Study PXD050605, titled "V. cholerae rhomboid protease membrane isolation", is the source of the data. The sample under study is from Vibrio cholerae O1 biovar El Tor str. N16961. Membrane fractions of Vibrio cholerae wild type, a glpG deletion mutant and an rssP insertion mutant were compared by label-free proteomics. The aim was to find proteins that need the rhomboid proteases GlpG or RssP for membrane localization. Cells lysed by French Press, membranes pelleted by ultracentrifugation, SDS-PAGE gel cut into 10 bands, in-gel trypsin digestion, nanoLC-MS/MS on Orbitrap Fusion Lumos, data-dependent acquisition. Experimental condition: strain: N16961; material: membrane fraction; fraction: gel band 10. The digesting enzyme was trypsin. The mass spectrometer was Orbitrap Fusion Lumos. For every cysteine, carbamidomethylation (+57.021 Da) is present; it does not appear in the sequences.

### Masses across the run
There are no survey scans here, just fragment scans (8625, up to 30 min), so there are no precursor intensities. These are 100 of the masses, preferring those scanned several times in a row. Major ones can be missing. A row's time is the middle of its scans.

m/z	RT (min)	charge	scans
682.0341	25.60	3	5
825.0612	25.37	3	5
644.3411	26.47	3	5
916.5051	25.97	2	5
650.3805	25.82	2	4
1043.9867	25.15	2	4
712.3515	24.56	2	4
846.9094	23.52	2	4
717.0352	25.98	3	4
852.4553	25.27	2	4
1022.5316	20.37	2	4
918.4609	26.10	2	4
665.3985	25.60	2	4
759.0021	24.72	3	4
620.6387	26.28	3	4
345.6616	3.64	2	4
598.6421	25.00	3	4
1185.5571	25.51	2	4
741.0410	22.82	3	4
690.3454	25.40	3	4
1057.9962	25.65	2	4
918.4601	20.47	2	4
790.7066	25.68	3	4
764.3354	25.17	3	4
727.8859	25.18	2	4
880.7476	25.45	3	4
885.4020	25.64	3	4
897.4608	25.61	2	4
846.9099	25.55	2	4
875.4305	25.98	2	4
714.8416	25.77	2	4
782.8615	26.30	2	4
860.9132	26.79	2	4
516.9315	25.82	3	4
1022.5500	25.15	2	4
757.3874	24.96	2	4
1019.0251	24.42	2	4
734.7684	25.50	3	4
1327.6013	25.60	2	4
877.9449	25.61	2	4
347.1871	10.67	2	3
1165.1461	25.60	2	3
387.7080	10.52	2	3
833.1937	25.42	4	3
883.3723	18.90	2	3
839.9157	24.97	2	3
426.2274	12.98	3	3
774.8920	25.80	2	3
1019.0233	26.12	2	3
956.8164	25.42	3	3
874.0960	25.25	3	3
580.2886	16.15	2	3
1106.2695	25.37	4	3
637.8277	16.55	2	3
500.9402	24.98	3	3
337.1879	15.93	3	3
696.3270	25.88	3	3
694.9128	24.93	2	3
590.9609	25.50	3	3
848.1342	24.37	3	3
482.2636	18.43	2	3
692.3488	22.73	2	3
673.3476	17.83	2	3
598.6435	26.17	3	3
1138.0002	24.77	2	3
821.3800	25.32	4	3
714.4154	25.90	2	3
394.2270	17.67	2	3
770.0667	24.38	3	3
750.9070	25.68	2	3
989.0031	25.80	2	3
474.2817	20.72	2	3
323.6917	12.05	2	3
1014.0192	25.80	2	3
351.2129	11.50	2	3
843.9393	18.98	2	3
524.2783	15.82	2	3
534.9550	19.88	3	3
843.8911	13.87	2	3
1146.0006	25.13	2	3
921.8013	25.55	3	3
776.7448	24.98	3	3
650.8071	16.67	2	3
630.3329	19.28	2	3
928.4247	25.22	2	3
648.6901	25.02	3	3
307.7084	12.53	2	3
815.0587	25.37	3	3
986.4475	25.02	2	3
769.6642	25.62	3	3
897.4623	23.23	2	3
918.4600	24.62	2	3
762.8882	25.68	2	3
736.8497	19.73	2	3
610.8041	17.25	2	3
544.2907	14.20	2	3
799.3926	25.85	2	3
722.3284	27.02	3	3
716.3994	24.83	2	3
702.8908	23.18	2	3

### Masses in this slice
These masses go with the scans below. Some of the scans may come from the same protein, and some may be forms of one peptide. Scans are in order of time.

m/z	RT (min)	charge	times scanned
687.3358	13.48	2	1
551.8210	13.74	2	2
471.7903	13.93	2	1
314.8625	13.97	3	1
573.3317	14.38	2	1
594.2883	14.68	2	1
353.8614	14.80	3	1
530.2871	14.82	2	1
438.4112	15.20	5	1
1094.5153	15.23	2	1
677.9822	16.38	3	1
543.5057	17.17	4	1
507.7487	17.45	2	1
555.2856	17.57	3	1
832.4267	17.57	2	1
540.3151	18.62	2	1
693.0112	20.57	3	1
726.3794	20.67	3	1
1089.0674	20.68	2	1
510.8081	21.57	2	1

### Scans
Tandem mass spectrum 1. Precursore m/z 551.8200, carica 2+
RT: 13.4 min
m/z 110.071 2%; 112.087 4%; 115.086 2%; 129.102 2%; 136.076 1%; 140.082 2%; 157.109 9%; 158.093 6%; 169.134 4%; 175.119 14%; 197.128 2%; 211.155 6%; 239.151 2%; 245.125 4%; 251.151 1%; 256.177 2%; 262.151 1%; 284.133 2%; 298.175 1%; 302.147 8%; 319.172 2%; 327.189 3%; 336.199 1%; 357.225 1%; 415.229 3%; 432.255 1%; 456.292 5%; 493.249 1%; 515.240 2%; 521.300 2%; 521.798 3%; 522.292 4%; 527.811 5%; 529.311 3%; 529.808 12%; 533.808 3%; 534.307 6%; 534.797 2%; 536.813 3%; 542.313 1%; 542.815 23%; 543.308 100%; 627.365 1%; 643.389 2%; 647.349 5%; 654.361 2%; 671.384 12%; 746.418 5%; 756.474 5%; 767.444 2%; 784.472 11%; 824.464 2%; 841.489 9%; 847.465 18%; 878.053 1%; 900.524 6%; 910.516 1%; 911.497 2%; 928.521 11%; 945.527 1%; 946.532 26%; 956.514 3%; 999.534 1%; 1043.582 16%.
Candidate peptides:
  RVTVSQLGSR - 0.99
Source protein: Uncharacterized protein (VC_1443, Q9KS18)
Assigned peaks: 543.308 -> parent-NH3++; 946.532 -> y9+; 542.815 -> parent-H2O++; 847.465 -> y8+; 175.119 -> y1+; 671.384 -> b6+; 928.521 -> b9+; 784.472 -> b7+; 157.109 -> y1-H2O+; 841.489 -> b8+; 302.147 -> y3-NH3+; 158.093 -> y1-NH3+; 900.524 -> a9+; 647.349 -> y6+; 746.418 -> y7+; 756.474 -> a7+; 456.292 -> b4+; 245.125 -> y2-NH3+; 112.087 -> immonium R-NH3; 327.189 -> b6-H2O++; 415.229 -> y4-NH3+; 239.151 -> b2-NH3+; 643.389 -> a6+; 767.444 -> b7-NH3+; 911.497 -> b9-NH3+; 319.172 -> y3+; 824.464 -> b8-NH3+; 654.361 -> b6-NH3+; 256.177 -> b2+; 910.516 -> b9-H2O+; 357.225 -> b3+; 432.255 -> y4+; 336.199 -> b6++; 262.151 -> y2+

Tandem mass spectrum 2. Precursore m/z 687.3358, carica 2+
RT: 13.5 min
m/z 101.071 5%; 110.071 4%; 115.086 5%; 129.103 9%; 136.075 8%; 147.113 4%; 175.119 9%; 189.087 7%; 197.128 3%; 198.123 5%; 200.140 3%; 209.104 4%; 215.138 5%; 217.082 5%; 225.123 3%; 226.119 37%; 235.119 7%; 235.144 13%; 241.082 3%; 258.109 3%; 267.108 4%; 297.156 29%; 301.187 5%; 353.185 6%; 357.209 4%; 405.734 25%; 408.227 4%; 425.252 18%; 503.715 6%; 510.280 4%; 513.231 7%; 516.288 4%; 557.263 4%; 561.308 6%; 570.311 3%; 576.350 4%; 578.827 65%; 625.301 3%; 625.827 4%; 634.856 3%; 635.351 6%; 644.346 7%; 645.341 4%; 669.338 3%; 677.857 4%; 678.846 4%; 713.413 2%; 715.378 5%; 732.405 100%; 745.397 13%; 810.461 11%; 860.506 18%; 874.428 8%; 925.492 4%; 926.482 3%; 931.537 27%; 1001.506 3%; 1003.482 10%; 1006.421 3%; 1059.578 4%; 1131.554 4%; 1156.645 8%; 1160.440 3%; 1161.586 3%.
Candidate peptides:
  ELQEETGAQNVR - 0.90
Source protein: MutT/nudix family protein (VC_A0592, Q9KLZ7)
Assigned peaks: 745.397 -> y7+; 1003.482 -> y9+; 175.119 -> y1+; 874.428 -> y8+; 644.346 -> y6+; 353.185 -> b3-H2O+; 215.138 -> a2+; 101.071 -> immonium Q; 516.288 -> y4+; 557.263 -> y10-H2O++; 1131.554 -> y10+; 225.123 -> b2-H2O+
Apparently also in the isolation window: SEPQAKPPTVYR (2+, m/z 686.87): 217.082 -> b2+; 513.231 -> b5+; 635.351 -> y5+; 732.405 -> y6+; 931.537 -> y8+; 1156.645 -> y10+

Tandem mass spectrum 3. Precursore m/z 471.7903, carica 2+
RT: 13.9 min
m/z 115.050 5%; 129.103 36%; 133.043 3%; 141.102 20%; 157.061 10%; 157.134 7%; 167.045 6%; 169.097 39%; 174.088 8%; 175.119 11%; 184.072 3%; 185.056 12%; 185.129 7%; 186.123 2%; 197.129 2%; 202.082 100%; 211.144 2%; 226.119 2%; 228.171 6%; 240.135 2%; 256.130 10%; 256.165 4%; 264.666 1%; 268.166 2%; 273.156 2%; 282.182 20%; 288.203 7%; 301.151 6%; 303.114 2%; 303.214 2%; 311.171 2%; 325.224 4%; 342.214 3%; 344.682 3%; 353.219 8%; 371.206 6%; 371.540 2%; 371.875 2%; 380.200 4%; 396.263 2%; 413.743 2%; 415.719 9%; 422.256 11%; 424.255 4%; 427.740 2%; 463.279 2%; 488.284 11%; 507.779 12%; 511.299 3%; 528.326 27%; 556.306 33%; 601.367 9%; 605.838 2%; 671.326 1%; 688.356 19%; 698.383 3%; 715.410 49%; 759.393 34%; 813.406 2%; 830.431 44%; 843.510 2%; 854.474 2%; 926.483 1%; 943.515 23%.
Candidate peptides:
  VKNIAELR - 0.99
Source protein: peptidase Do (VC_0566, Q9KUF5)
Assigned peaks: 715.410 -> y6+; 488.284 -> y4+; 175.119 -> y1+; 422.256 -> y7++; 601.367 -> y5+; 288.203 -> y2+; 228.171 -> b2+; 342.214 -> b3+; 698.383 -> y6-NH3+; 843.510 -> y7+; 463.279 -> parent-NH3++; 413.743 -> y7-NH3++; 211.144 -> b2-NH3+

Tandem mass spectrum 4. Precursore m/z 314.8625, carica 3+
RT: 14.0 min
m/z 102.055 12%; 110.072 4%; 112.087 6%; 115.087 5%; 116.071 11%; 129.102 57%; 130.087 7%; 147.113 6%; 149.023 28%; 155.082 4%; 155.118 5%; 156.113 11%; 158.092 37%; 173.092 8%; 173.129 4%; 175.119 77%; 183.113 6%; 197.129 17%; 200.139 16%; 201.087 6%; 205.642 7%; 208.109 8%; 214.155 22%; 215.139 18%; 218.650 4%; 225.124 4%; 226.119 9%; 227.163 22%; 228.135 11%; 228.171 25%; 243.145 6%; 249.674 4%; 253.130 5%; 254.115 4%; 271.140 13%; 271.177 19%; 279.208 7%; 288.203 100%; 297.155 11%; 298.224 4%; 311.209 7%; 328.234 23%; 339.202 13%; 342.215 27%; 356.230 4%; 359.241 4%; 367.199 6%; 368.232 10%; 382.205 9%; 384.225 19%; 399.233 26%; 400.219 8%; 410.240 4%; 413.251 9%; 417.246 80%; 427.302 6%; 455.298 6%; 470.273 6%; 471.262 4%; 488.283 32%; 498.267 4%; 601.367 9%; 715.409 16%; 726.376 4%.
Same neutral mass as scan 3, at another charge and at about the same time. Recurring here: that scan's b2+, b3+, y1+, y2+, y4+, y5+ and y6+.
Candidate peptides:
  VKNIAELR - 0.99
Source protein: peptidase Do (VC_0566, Q9KUF5)
Assigned peaks: 288.203 -> y2+; 417.246 -> y3+; 175.119 -> y1+; 158.092 -> y1-NH3+; 488.283 -> y4+; 342.215 -> b3+; 399.233 -> y3-H2O+; 228.171 -> b2+; 271.177 -> y2-NH3+; 200.139 -> internal NI-CO; 715.409 -> y6+; 102.055 -> immonium E; 228.135 -> internal NI; 601.367 -> y5+; 413.251 -> y7-H2O++; 400.219 -> y3-NH3+; 173.092 -> internal AE-CO; 243.145 -> internal KN; 470.273 -> y4-H2O+; 455.298 -> b4+; 112.087 -> immonium R-NH3; 201.087 -> internal AE; 427.302 -> a4+; 356.230 -> internal KNI

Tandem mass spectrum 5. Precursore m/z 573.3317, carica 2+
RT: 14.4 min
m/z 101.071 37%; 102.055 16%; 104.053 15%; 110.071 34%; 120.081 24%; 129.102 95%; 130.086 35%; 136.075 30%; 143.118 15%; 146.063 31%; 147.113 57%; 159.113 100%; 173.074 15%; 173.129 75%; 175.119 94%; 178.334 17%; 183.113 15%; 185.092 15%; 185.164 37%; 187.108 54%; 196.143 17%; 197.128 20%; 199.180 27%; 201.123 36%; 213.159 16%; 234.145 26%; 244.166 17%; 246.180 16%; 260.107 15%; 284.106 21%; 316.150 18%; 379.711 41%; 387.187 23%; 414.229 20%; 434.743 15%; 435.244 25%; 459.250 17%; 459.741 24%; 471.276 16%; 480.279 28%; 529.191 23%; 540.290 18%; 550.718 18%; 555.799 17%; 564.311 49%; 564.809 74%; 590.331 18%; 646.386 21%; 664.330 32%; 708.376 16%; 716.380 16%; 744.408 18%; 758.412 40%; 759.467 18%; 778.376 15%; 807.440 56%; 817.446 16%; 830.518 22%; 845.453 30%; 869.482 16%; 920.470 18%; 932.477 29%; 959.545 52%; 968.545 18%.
Candidate peptides:
  SVEALKNGLSK - 0.99
Source protein: Ribosome-recycling factor (frr, Q9KPV5)
Assigned peaks: 159.113 -> a2+; 129.102 -> y1-H2O+; 564.809 -> parent-NH3++; 147.113 -> y1+; 187.108 -> b2+; 959.545 -> y9+; 130.086 -> y1-NH3+; 480.279 -> y9++; 234.145 -> y2+; 387.187 -> b4+; 830.518 -> y8+; 646.386 -> y6+; 759.467 -> y7+; 316.150 -> b3+; 102.055 -> immonium E; 471.276 -> y9-H2O++

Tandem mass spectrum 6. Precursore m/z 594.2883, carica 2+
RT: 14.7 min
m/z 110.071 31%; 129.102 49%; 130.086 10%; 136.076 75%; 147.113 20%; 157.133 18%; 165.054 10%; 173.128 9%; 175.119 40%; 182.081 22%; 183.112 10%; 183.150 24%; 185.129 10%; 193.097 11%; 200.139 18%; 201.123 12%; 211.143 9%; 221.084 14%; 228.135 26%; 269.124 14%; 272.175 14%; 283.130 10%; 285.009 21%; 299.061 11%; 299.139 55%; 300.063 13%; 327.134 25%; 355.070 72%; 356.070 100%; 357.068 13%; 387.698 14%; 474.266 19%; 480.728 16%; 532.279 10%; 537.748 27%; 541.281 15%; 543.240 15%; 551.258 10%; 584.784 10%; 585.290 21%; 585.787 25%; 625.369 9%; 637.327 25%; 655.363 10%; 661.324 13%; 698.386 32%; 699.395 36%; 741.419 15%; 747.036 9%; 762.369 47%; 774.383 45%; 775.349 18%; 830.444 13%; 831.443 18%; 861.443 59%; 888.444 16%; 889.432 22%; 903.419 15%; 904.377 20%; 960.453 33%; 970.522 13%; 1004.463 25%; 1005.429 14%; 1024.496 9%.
Candidate peptides:
  YYVTESNGVR - 0.99
Source protein: Serine protease, putative (VC_A0803, Q9KLE3)
Assigned peaks: 136.076 -> immonium Y; 861.443 -> y8+; 299.139 -> a2+; 762.369 -> y7+; 175.119 -> y1+; 327.134 -> b2+; 585.787 -> parent-H2O++ isotope; 585.290 -> parent-H2O++; 661.324 -> y6+; 532.279 -> y5+; 1024.496 -> y9+

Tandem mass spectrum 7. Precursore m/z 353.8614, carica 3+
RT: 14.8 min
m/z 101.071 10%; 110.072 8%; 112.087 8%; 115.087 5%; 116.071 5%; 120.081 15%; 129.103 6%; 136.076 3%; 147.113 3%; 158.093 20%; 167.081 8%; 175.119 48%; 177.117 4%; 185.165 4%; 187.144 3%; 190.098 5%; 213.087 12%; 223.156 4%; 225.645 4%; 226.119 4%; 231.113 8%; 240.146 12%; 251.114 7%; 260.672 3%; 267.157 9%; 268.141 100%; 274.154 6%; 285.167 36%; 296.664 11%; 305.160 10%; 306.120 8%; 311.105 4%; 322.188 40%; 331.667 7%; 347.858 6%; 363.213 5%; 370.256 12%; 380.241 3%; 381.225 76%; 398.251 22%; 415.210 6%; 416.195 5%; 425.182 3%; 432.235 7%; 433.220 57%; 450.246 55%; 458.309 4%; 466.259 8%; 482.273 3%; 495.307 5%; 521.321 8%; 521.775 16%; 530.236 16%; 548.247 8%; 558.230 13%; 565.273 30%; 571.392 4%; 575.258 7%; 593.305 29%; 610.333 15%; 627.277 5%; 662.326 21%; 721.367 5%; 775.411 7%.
Candidate peptides:
  QRLPDQFR - 0.99
Source protein: peptidase Do (VC_0566, Q9KUF5)
Assigned peaks: 268.141 -> b2-NH3+; 381.225 -> b3-NH3+; 433.220 -> y3-NH3+; 450.246 -> y3+; 175.119 -> y1+; 322.188 -> y2+; 285.167 -> b2+; 565.273 -> y4+; 593.305 -> b5-NH3+; 398.251 -> b3+; 662.326 -> y5+; 158.093 -> y1-NH3+; 610.333 -> b5+; 120.081 -> immonium F; 370.256 -> a3+; 213.087 -> internal PD; 296.664 -> b5-H2O++; 305.160 -> y2-NH3+; 101.071 -> a1+; 267.157 -> b2-H2O+; 466.259 -> y7++; 112.087 -> immonium R-NH3; 548.247 -> y4-NH3+; 331.667 -> y5++; 775.411 -> y6+; 432.235 -> y3-H2O+; 347.858 -> parent-H2O+++; 495.307 -> b4+; 721.367 -> b6-NH3+; 482.273 -> internal RLPD; 380.241 -> b3-H2O+

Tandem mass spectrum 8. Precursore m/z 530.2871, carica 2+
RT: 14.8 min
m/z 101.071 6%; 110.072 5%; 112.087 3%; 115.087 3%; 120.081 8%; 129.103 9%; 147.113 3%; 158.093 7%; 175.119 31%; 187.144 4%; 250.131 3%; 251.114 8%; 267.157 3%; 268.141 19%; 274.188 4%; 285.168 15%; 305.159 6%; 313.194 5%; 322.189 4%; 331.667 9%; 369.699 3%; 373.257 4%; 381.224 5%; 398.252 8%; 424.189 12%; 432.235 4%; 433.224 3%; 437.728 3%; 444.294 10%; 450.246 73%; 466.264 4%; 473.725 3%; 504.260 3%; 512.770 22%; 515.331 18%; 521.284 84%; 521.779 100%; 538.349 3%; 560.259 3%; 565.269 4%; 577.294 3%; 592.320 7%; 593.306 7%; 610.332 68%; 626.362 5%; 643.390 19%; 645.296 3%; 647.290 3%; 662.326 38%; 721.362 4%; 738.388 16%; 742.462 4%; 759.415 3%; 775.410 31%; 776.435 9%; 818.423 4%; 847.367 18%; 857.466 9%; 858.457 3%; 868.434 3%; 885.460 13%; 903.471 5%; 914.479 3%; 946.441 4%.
Same neutral mass as scan 7, at another charge and at about the same time. The peaks in common include scan 7's y1+, y2+, y3+, y4+, y5+, y5++, y6+ and y7++.
Candidate peptides:
  QRLPDQFR - 0.99
Source protein: peptidase Do (VC_0566, Q9KUF5)
Assigned peaks: 521.779 -> parent-NH3++; 521.284 -> parent-H2O++; 450.246 -> y3+; 610.332 -> b5+; 662.326 -> y5+; 175.119 -> y1+; 775.410 -> y6+; 268.141 -> b2-NH3+; 738.388 -> b6+; 285.168 -> b2+; 885.460 -> b7+; 857.466 -> a7+; 331.667 -> y5++; 120.081 -> immonium F; 398.252 -> b3+; 158.093 -> y1-NH3+; 592.320 -> b5-H2O+; 593.306 -> b5-NH3+; 305.159 -> y2-NH3+; 101.071 -> a1+; 381.224 -> b3-NH3+; 721.362 -> b6-NH3+; 432.235 -> y3-H2O+; 565.269 -> y4+; 322.189 -> y2+; 466.264 -> y7++; 645.296 -> y5-NH3+; 112.087 -> immonium R-NH3; 433.224 -> y3-NH3+; 868.434 -> b7-NH3+; 369.699 -> b6++; 267.157 -> b2-H2O+; 914.479 -> y7-NH3+
Apparently also in the isolation window: VHHDASEAVQAAVVR (3+, m/z 530.28): 274.188 -> y2+; 373.257 -> y3+; 444.294 -> y4+; 515.331 -> y5+; 560.259 -> b5+; 643.390 -> y6+; 647.290 -> b6+; 742.462 -> y7+; 847.367 -> b8+; 946.441 -> b9+

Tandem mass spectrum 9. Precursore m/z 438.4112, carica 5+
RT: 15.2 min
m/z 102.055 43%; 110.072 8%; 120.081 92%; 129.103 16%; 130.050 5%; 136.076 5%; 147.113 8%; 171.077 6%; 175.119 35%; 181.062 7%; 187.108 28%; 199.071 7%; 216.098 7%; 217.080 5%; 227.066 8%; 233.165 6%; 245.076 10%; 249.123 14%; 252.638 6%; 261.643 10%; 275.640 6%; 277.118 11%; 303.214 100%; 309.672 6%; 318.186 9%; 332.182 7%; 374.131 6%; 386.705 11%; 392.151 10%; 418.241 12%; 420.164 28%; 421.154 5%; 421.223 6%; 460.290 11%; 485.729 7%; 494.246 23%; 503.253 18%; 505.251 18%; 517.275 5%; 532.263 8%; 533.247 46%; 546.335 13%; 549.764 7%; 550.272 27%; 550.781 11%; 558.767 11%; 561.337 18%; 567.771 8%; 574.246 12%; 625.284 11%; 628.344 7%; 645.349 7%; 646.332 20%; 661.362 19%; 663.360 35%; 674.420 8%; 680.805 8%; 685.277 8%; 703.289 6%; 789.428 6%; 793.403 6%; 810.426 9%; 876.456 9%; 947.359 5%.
Candidate peptides:
  QGHNILFEDEESQDKDKR - 0.99
Source protein: FixS-related protein (VC_1436, Q9KS25)
Assigned peaks: 303.214 -> y2+; 120.081 -> immonium F; 533.247 -> b5-NH3+; 102.055 -> immonium E; 663.360 -> b6+; 175.119 -> y1+; 420.164 -> b4-NH3+; 550.272 -> b5+; 494.246 -> y8-H2O++; 646.332 -> b6-NH3+; 661.362 -> y5+; 503.253 -> y8++; 249.123 -> internal FE-CO; 546.335 -> y4+; 418.241 -> y3+; 277.118 -> internal FE; 386.705 -> y6-NH3++; 558.767 -> y9-H2O++; 625.284 -> y10++; 245.076 -> internal ED; 876.456 -> y7+; 810.426 -> b7+; 227.066 -> internal ED-H2O; 110.072 -> immonium H; 567.771 -> y9++; 532.263 -> b5-H2O+; 680.805 -> y11-H2O++; 216.098 -> internal SQ; 199.071 -> internal ES-H2O; 645.349 -> b6-H2O+; 332.182 -> b6++; 789.428 -> y6+; 793.403 -> b7-NH3+; 275.640 -> b5++; 217.080 -> internal ES

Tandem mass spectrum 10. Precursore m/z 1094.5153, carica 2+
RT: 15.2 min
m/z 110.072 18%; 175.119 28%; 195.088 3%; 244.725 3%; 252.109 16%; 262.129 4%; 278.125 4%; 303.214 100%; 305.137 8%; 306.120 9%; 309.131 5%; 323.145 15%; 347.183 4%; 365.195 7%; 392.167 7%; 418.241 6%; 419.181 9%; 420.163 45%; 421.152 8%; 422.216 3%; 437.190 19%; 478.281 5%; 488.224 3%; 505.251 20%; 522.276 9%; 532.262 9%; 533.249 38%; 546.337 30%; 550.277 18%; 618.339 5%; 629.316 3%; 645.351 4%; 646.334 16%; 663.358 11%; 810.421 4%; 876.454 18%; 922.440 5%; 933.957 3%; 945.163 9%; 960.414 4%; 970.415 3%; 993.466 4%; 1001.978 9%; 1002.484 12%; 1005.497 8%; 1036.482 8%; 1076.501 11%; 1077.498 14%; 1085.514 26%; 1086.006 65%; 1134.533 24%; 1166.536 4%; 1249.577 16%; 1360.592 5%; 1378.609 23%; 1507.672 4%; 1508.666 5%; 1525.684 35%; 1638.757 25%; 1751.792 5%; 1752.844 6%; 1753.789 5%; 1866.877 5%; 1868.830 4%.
Same neutral mass as scan 9, in a different charge state and at about the same time. Shared peaks include that scan's b5+, b6+, b7+, y1+, y2+, y3+, y4+ and y7+.
Candidate peptides:
  QGHNILFEDEESQDKDKR - 0.99
Source protein: FixS-related protein (VC_1436, Q9KS25)
Assigned peaks: 303.214 -> y2+; 1086.006 -> parent-NH3++; 420.163 -> b4-NH3+; 533.249 -> b5-NH3+; 1525.684 -> y12+; 546.337 -> y4+; 175.119 -> y1+; 1085.514 -> parent-H2O++; 1638.757 -> y13+; 1134.533 -> y9+; 1378.609 -> y11+; 437.190 -> b4+; 876.454 -> y7+; 550.277 -> b5+; 110.072 -> immonium H; 646.334 -> b6-NH3+; 252.109 -> internal HN; 1249.577 -> y10+; 323.145 -> b3+; 1002.484 -> y16++ isotope; 663.358 -> b6+; 522.276 -> a5+; 306.120 -> b3-NH3+; 419.181 -> b4-H2O+; 1001.978 -> y16++; 532.262 -> b5-H2O+; 1005.497 -> y8+; 1036.482 -> b9-H2O+; 305.137 -> b3-H2O+; 365.195 -> internal HNI; 418.241 -> y3+; 478.281 -> internal HNIL; 1360.592 -> y11-H2O+; 1508.666 -> y12-H2O+ isotope; 922.440 -> b8-NH3+; 309.131 -> internal GHN; 993.466 -> y16-NH3++; 645.351 -> b6-H2O+; 1507.672 -> y12-H2O+; 810.421 -> b7+; 422.216 -> internal GHNI; 195.088 -> internal GH

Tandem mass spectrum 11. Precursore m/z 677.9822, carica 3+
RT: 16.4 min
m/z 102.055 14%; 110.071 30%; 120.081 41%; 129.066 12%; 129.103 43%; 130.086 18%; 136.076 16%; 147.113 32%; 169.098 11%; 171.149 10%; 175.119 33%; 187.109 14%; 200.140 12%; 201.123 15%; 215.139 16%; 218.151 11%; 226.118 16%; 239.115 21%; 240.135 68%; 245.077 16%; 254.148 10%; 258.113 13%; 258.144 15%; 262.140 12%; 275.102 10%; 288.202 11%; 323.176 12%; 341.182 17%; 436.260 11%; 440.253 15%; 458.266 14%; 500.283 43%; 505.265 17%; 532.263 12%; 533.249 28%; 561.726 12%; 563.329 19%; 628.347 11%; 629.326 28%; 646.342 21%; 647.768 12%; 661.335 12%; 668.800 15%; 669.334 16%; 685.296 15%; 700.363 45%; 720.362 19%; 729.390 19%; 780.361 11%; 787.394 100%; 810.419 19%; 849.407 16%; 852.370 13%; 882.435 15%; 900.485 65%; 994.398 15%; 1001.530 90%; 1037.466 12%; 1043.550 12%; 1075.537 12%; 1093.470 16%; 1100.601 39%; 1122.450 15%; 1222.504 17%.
Relative to scan 10, this peptide measures about 156.09 Da lighter. The peaks in common include scan 10's b7+. Shifted by that mass: that scan's y7+ to 720.362 (y6+ here), y8+ to 849.407 (y7+ here), y10+ to 1093.470 (y9+ here), y11+ to 1222.504 (y10+ here).
Candidate peptides:
  QGHNILFEDEESQDKDK - 0.99
Source protein: FixS-related protein (VC_1436, Q9KS25)
Assigned peaks: 129.103 -> y1-H2O+; 120.081 -> immonium F; 147.113 -> y1+; 110.071 -> immonium H; 533.249 -> b5-NH3+; 646.342 -> b6-NH3+; 810.419 -> b7+; 720.362 -> y6+; 130.086 -> y1-NH3+; 505.265 -> y4+; 1222.504 -> y10+; 849.407 -> y7+; 1093.470 -> y9+; 685.296 -> y11++; 102.055 -> immonium E; 187.109 -> y3-NH3++; 1037.466 -> b9-NH3+; 262.140 -> y2+; 532.263 -> b5-H2O+; 323.176 -> b6-H2O++

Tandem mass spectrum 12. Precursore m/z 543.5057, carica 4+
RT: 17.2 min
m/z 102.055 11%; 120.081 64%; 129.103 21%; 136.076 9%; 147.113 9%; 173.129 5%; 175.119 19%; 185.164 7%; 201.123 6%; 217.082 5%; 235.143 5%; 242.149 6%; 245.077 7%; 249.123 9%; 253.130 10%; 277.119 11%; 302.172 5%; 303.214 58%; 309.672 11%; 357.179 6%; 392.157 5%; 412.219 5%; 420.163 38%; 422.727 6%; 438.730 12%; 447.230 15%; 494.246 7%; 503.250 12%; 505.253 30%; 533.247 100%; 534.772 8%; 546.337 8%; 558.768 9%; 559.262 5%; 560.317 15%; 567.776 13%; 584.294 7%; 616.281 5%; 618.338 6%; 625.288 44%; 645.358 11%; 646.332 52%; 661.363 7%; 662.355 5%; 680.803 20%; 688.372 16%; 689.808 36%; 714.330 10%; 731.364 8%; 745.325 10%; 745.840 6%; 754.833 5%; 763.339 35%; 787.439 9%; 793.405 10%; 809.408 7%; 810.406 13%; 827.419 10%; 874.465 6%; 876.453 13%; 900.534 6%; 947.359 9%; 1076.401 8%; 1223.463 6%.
Relative to scan 10, this peptide measures about 17.02 Da lighter. The peaks in common include scan 10's y1+, y2+, y4+ and y7+. Moved by the same mass: that scan's b4+ to 420.163, b5+ to 533.247, b6+ to 646.332, b7+ to 793.405.
Candidate peptides:
  [Gln->pyro-Glu]-QGHNILFEDEESQDKDKR - 0.99
Source protein: FixS-related protein (VC_1436, Q9KS25)
Assigned peaks: 533.247 -> b5+; 120.081 -> immonium F; 303.214 -> y2+; 646.332 -> b6+; 625.288 -> y10++; 420.163 -> b4+; 689.808 -> y11++; 763.339 -> y12++; 505.253 -> a5+; 680.803 -> y11-H2O++; 175.119 -> y1+; 567.776 -> y9++; 876.453 -> y7+; 438.730 -> y7++; 503.250 -> y8++; 102.055 -> immonium E; 277.119 -> internal FE; 793.405 -> b7+; 249.123 -> internal FE-CO; 558.768 -> y9-H2O++; 546.337 -> y4+; 661.363 -> y5+; 245.077 -> internal ED; 494.246 -> y8-H2O++; 618.338 -> a6+; 217.082 -> internal ES; 559.262 -> y9-NH3++; 616.281 -> y10-H2O++; 754.833 -> y12-NH3++

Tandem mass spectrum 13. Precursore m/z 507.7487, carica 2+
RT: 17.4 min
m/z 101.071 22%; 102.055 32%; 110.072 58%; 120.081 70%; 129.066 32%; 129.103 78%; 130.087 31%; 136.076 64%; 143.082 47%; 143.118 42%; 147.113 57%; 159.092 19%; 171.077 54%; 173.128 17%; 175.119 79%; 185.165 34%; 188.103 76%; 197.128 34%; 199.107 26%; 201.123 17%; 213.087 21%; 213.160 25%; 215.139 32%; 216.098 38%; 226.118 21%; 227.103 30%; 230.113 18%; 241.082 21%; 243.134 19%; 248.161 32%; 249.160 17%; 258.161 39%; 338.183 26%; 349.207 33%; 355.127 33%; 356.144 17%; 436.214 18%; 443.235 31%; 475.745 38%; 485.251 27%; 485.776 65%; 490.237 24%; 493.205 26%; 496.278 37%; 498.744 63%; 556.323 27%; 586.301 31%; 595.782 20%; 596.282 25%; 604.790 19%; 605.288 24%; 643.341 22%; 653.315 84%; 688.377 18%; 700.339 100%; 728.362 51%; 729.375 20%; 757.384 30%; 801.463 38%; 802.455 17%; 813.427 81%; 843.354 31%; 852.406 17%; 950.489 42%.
Candidate peptides:
  QENFFTTK - 0.99
Source protein: Hcp protein (VC_1415, H9L4Q3)
Assigned peaks: 129.103 -> y1-H2O+; 120.081 -> immonium F; 498.744 -> parent-H2O++; 147.113 -> y1+; 496.278 -> y4+; 355.127 -> b3-NH3+; 349.207 -> y3+; 102.055 -> immonium E; 248.161 -> y2+; 130.087 -> y1-NH3+; 757.384 -> y6+; 101.071 -> a1+; 643.341 -> y5+; 241.082 -> b2-NH3+; 230.113 -> a2+
Apparently also in the isolation window: NTPEEHLNTFYR (3+, m/z 507.58): 175.119 -> y1+; 216.098 -> b2+; 338.183 -> y2+; 485.251 -> y3+; 586.301 -> y4+; 700.339 -> y5+; 813.427 -> y6+; 950.489 -> y7+

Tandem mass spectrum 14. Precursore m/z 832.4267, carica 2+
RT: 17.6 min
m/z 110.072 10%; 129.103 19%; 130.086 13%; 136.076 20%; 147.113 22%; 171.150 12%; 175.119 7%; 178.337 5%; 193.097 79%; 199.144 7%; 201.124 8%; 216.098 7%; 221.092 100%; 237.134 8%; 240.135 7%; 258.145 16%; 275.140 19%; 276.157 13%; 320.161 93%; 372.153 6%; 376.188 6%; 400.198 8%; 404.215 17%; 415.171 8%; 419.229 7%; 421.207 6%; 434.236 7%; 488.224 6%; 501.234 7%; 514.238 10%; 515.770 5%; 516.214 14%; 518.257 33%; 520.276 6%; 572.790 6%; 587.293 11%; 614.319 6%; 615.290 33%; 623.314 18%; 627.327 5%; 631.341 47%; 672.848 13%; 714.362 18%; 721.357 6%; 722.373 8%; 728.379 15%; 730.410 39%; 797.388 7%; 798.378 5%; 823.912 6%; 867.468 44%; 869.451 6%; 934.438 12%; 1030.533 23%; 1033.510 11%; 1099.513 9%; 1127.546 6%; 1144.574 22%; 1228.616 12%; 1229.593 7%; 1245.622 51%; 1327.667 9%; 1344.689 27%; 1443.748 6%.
Candidate peptides:
  GYVVTNYHVINGAEK - 0.99
Source protein: peptidase Do (VC_0566, Q9KUF5)
Assigned peaks: 221.092 -> b2+; 320.161 -> b3+; 193.097 -> a2+; 1245.622 -> y11+; 631.341 -> y6+; 867.468 -> y8+; 730.410 -> y7+; 518.257 -> y5+; 1344.689 -> y12+; 1030.533 -> y9+; 1144.574 -> y10+; 147.113 -> y1+; 136.076 -> immonium Y; 129.103 -> y1-H2O+; 623.314 -> y11++; 404.215 -> y4+; 258.145 -> y2-H2O+; 672.848 -> y12++; 276.157 -> y2+; 130.086 -> y1-NH3+; 934.438 -> b8+; 171.150 -> internal VV-CO; 1033.510 -> b9+; 110.072 -> immonium H; 514.238 -> internal NYHV; 1327.667 -> y12-NH3+; 237.134 -> internal HV; 201.124 -> internal VT; 415.171 -> internal NYH; 400.198 -> internal YHV; 199.144 -> internal VV; 419.229 -> b4+; 501.234 -> y5-NH3+; 216.098 -> internal TN; 797.388 -> b7+; 434.236 -> y8++; 823.912 -> parent-NH3++; 572.790 -> y10++; 372.153 -> internal NGAE; 614.319 -> y6-NH3+; 520.276 -> b5+; 1127.546 -> y10-NH3+; 1443.748 -> y13+; 515.770 -> y9++

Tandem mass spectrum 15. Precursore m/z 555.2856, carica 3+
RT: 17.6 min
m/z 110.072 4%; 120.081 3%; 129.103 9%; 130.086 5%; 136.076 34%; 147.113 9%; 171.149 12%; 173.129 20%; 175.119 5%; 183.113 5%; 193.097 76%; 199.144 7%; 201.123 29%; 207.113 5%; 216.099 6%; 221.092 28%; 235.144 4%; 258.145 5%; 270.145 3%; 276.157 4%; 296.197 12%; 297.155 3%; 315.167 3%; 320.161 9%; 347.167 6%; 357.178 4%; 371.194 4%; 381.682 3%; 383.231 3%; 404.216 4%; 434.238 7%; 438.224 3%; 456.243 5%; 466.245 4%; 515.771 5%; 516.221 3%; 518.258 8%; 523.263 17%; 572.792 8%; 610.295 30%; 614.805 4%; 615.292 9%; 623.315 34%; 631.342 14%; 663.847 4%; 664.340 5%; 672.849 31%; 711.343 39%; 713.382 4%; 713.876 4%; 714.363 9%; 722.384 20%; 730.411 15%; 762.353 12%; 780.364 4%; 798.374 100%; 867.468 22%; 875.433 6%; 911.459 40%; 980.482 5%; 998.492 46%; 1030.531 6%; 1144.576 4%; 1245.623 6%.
Same neutral mass as scan 14, in a different charge state and at about the same time. The peaks in common include scan 14's y8++, y9+, y9++, y10+, y10++, y11+, y11++ and y12++.
Candidate peptides:
  GYVVTNYHVINGAEK - 0.99
Source protein: peptidase Do (VC_0566, Q9KUF5)
Assigned peaks: 193.097 -> a2+; 623.315 -> y11++; 136.076 -> immonium Y; 672.849 -> y12++; 201.123 -> internal VT; 221.092 -> b2+; 867.468 -> y8+; 173.129 -> internal VT-CO; 722.384 -> y13++; 730.411 -> y7+; 631.342 -> y6+; 171.149 -> internal VV-CO; 129.103 -> y1-H2O+; 320.161 -> b3+; 147.113 -> y1+; 572.792 -> y10++; 518.258 -> y5+; 434.238 -> y8++; 199.144 -> internal VV; 1245.623 -> y11+; 1030.531 -> y9+; 216.099 -> internal TN; 515.771 -> y9++; 664.340 -> y12-NH3++; 183.113 -> internal VT-H2O; 130.086 -> y1-NH3+; 258.145 -> y2-H2O+; 713.876 -> y13-NH3++; 1144.576 -> y10+; 780.364 -> b7-NH3+; 110.072 -> immonium H; 276.157 -> y2+; 614.805 -> y11-NH3++; 713.382 -> y7-NH3+; 663.847 -> y12-H2O++; 404.216 -> y4+; 297.155 -> internal VTN-H2O; 516.221 -> internal TNYH; 315.167 -> internal VTN

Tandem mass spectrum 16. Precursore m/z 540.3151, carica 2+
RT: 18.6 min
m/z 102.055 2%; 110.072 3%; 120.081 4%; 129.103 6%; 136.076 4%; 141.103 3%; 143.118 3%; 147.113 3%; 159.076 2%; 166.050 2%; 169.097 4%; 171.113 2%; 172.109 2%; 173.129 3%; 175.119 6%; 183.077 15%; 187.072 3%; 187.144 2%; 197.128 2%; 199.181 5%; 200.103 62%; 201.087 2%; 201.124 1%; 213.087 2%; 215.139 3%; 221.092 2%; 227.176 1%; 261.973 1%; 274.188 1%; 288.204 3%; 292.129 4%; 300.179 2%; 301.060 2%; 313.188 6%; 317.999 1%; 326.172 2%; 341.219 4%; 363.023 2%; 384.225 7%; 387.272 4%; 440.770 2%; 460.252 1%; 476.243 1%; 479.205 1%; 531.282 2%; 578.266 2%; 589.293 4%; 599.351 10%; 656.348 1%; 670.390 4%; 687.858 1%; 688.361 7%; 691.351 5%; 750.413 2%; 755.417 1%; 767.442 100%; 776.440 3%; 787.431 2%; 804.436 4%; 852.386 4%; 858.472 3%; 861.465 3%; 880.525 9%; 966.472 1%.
Candidate peptides:
  AQIPAPDLVR - 0.99
Source protein: Guanylate cyclase-related protein (VC_A0720, Q9KLM3)
Assigned peaks: 767.442 -> y7+; 200.103 -> b2+; 183.077 -> b2-NH3+; 599.351 -> y5+; 880.525 -> y8+; 384.225 -> y7++; 175.119 -> y1+; 313.188 -> b3+; 387.272 -> y3+; 169.097 -> internal PA; 670.390 -> y6+; 141.103 -> internal PA-CO; 326.172 -> internal PDL; 213.087 -> internal PD; 750.413 -> y7-NH3+; 440.770 -> y8++; 300.179 -> y5++; 172.109 -> a2+; 274.188 -> y2+

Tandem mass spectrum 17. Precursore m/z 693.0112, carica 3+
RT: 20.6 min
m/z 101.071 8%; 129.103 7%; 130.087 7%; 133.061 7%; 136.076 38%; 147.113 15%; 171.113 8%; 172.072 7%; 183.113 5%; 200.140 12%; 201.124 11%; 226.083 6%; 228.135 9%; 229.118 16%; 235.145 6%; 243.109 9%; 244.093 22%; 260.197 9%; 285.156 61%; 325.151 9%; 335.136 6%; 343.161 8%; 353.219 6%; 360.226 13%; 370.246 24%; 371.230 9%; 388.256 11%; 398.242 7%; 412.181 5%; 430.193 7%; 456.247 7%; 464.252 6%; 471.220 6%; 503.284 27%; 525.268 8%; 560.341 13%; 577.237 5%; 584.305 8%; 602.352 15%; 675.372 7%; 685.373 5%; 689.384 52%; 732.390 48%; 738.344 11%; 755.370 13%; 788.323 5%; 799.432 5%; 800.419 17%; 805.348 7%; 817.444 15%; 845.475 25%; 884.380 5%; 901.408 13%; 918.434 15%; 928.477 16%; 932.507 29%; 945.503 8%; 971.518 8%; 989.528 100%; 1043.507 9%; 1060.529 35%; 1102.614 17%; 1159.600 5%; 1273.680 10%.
Candidate peptides:
  IDINQGNYVDQQSVDQLK - 0.98
Source protein: Outer membrane protein assembly factor BamE (bamE, P0C6Q9)
Assigned peaks: 689.384 -> y6+; 136.076 -> immonium Y; 1060.529 -> y9+; 503.284 -> y4+; 370.246 -> y3-H2O+; 244.093 -> internal DQ; 800.419 -> y7-NH3+; 928.477 -> y8-NH3+; 229.118 -> b2+; 147.113 -> y1+; 602.352 -> y5+; 918.434 -> b8+; 817.444 -> y7+; 755.370 -> b7+; 901.408 -> b8-NH3+; 200.140 -> internal IN-CO; 201.124 -> a2+; 738.344 -> b7-NH3+; 388.256 -> y3+; 371.230 -> y3-NH3+; 260.197 -> y2+; 228.135 -> internal IN; 1043.507 -> y9-NH3+; 243.109 -> internal NQ; 584.305 -> b5+; 343.161 -> internal DIN; 945.503 -> y8+; 101.071 -> immonium Q; 430.193 -> internal QSVD; 456.247 -> b4+; 172.072 -> internal GN; 129.103 -> y1-H2O+; 130.087 -> y1-NH3+; 335.136 -> internal GNY; 471.220 -> internal DINQ; 464.252 -> y8-H2O++; 799.432 -> y7-H2O+; 1159.600 -> y10+
Apparently also in the isolation window: IGNLGSLGDTVNVK (2+, m/z 693.88): 171.113 -> b2+; 285.156 -> b3+; 360.226 -> y3+; 398.242 -> b4+; 560.341 -> y5+; 675.372 -> y6+; 732.390 -> y7+; 845.475 -> y8+; 932.507 -> y9+; 989.528 -> y10+; 1102.614 -> y11+; 1273.680 -> y13+

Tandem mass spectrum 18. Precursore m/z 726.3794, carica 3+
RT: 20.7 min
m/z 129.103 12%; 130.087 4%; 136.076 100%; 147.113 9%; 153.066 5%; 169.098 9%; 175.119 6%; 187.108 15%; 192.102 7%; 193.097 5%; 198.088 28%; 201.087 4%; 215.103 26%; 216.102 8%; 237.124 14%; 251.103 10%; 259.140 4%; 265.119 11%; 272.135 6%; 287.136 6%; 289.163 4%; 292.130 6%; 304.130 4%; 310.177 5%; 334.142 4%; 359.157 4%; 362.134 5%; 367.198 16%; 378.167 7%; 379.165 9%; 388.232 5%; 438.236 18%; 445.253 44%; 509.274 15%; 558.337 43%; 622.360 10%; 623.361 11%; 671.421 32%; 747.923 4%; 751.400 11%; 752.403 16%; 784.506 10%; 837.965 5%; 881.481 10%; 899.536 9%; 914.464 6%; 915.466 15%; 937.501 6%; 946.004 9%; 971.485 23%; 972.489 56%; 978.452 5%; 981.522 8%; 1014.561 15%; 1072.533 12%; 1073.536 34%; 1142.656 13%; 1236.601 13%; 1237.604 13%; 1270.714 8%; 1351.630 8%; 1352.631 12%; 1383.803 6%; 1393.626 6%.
Candidate peptides:
  GSAAESYQLQKDDIIIGVNR - 0.99
Source protein: peptidase Do (VC_0566, Q9KUF5)
Assigned peaks: 136.076 -> immonium Y; 445.253 -> y4+; 558.337 -> y5+; 671.421 -> y6+; 198.088 -> b3-H2O+; 1014.561 -> y9+; 1142.656 -> y10+; 784.506 -> y7+; 251.103 -> internal SY; 881.481 -> y15++; 946.004 -> y16++; 379.165 -> internal SYQ; 899.536 -> y8+; 1270.714 -> y11+; 981.522 -> y17++; 216.102 -> b3+; 175.119 -> y1+; 1393.626 -> b13+; 272.135 -> y2-NH3+; 292.130 -> internal YQ; 287.136 -> b4+; 1383.803 -> y12+; 388.232 -> y3+; 837.965 -> y14++; 359.157 -> internal KDD; 289.163 -> y2+; 201.087 -> internal AE; 259.140 -> a4+; 747.923 -> y13-NH3++

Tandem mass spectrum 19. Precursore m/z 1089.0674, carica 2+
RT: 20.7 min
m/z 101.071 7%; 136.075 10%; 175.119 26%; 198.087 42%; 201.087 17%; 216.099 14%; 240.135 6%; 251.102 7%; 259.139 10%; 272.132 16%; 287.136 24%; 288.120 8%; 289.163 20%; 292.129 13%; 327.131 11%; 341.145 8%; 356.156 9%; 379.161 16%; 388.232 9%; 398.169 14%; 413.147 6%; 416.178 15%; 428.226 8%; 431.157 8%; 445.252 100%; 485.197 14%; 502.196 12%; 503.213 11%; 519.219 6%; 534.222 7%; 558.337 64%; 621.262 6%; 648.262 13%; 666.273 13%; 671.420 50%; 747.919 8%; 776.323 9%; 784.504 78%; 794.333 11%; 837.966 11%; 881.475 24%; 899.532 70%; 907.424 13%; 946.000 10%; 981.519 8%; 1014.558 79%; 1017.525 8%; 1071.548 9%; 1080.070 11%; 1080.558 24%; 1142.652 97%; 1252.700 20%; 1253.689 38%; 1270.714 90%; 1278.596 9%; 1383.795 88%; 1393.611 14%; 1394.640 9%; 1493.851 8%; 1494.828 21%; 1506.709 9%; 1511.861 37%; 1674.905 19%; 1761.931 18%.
Same neutral mass as scan 18, in a different charge state and at about the same time. Shared peaks include that scan's y9+, y10+, y11+, y12+, y14++, y15++, y16++ and y17++.
Candidate peptides:
  GSAAESYQLQKDDIIIGVNR - 0.99
Source protein: peptidase Do (VC_0566, Q9KUF5)
Assigned peaks: 445.252 -> y4+; 1142.652 -> y10+; 1270.714 -> y11+; 1383.795 -> y12+; 1014.558 -> y9+; 784.504 -> y7+; 899.532 -> y8+; 558.337 -> y5+; 671.420 -> y6+; 198.087 -> b3-H2O+; 1253.689 -> y11-NH3+; 1511.861 -> y13+; 175.119 -> y1+; 1080.558 -> parent-NH3++; 881.475 -> y15++; 287.136 -> b4+; 1494.828 -> y13-NH3+; 289.163 -> y2+; 1252.700 -> y11-H2O+; 1674.905 -> y14+; 201.087 -> internal AE; 272.132 -> y2-NH3+; 379.161 -> internal SYQ; 416.178 -> b5+; 398.169 -> b5-H2O+; 216.099 -> b3+; 485.197 -> b6-H2O+; 292.129 -> internal YQ; 648.262 -> b7-H2O+; 666.273 -> b7+; 907.424 -> b9+; 837.966 -> y14++; 794.333 -> b8+; 503.213 -> b6+; 136.075 -> immonium Y; 946.000 -> y16++; 259.139 -> a4+; 776.323 -> b8-H2O+; 1506.709 -> b14+; 1278.596 -> b12+; 388.232 -> y3+; 747.919 -> y13-NH3++; 981.519 -> y17++; 288.120 -> internal AES; 1493.851 -> y13-H2O+; 428.226 -> y4-NH3+; 251.102 -> internal SY; 101.071 -> immonium Q

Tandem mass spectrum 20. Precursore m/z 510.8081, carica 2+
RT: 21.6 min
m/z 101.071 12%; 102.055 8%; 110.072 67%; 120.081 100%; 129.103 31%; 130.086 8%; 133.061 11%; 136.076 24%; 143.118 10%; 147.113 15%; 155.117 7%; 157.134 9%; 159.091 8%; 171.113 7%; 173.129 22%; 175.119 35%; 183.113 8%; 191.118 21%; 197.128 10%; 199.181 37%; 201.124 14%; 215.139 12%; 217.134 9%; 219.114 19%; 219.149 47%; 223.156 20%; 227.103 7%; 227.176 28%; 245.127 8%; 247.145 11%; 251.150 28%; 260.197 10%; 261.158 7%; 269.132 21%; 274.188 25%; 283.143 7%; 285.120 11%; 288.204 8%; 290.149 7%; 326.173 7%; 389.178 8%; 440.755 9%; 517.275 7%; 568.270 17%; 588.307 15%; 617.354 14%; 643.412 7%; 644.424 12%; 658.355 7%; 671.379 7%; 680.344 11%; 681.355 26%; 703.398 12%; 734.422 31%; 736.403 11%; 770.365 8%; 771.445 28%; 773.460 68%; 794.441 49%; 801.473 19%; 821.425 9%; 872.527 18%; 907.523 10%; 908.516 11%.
Candidate peptides:
  ILLLYTER - 0.99
Source protein: MutT/nudix family protein (VC_A0592, Q9KLZ7)
Assigned peaks: 794.441 -> y6+; 199.181 -> a2+; 175.119 -> y1+; 227.176 -> b2+; 681.355 -> y5+; 136.076 -> immonium Y; 568.270 -> y4+; 907.523 -> y7+; 102.055 -> immonium E

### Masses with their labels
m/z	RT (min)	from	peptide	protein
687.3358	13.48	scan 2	ELQEETGAQNVR	MutT/nudix family protein (Q9KLZ7)
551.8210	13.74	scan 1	RVTVSQLGSR	Uncharacterized protein (Q9KS18)
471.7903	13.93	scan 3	VKNIAELR	peptidase Do (Q9KUF5)
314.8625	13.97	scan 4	VKNIAELR	peptidase Do (Q9KUF5)
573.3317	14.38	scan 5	SVEALKNGLSK	frr
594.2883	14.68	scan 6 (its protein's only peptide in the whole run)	YYVTESNGVR	Serine protease, putative (Q9KLE3) (rests on one peptide)
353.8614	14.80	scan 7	QRLPDQFR	peptidase Do (Q9KUF5)
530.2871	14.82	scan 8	QRLPDQFR	peptidase Do (Q9KUF5)
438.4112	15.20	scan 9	QGHNILFEDEESQDKDKR	FixS-related protein (Q9KS25)
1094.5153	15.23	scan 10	QGHNILFEDEESQDKDKR	FixS-related protein (Q9KS25)
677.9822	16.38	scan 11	QGHNILFEDEESQDKDK	FixS-related protein (Q9KS25)
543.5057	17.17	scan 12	[Gln->pyro-Glu]-QGHNILFEDEESQDKDKR	FixS-related protein (Q9KS25)
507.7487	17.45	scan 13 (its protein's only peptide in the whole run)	QENFFTTK	Hcp protein (H9L4Q3) (rests on one peptide)
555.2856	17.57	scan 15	GYVVTNYHVINGAEK	peptidase Do (Q9KUF5)
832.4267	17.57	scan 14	GYVVTNYHVINGAEK	peptidase Do (Q9KUF5)
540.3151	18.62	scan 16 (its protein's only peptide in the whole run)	AQIPAPDLVR	Guanylate cyclase-related protein (Q9KLM3) (rests on one peptide)
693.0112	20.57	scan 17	IDINQGNYVDQQSVDQLK	bamE
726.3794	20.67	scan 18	GSAAESYQLQKDDIIIGVNR	peptidase Do (Q9KUF5)
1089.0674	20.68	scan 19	GSAAESYQLQKDDIIIGVNR	peptidase Do (Q9KUF5)
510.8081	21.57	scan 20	ILLLYTER	MutT/nudix family protein (Q9KLZ7)

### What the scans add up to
- Scans 2 and 20: 2 peptides of MutT/nudix family protein (VC_A0592, Q9KLZ7). These scans cover residues 49-56 and 80-91 of its 186 residues.
- Scans 3, 4, 7, 8, 14, 15, 18 and 19: 4 peptides of peptidase Do (VC_0566, Q9KUF5). These scans cover residues 65-72, 103-117, 401-420 and 423-430 of its 456 residues.
- Scans 9, 10, 11 and 12: 2 peptides of FixS-related protein (VC_1436, Q9KS25). These scans cover residues 37-54 of its 54 residues.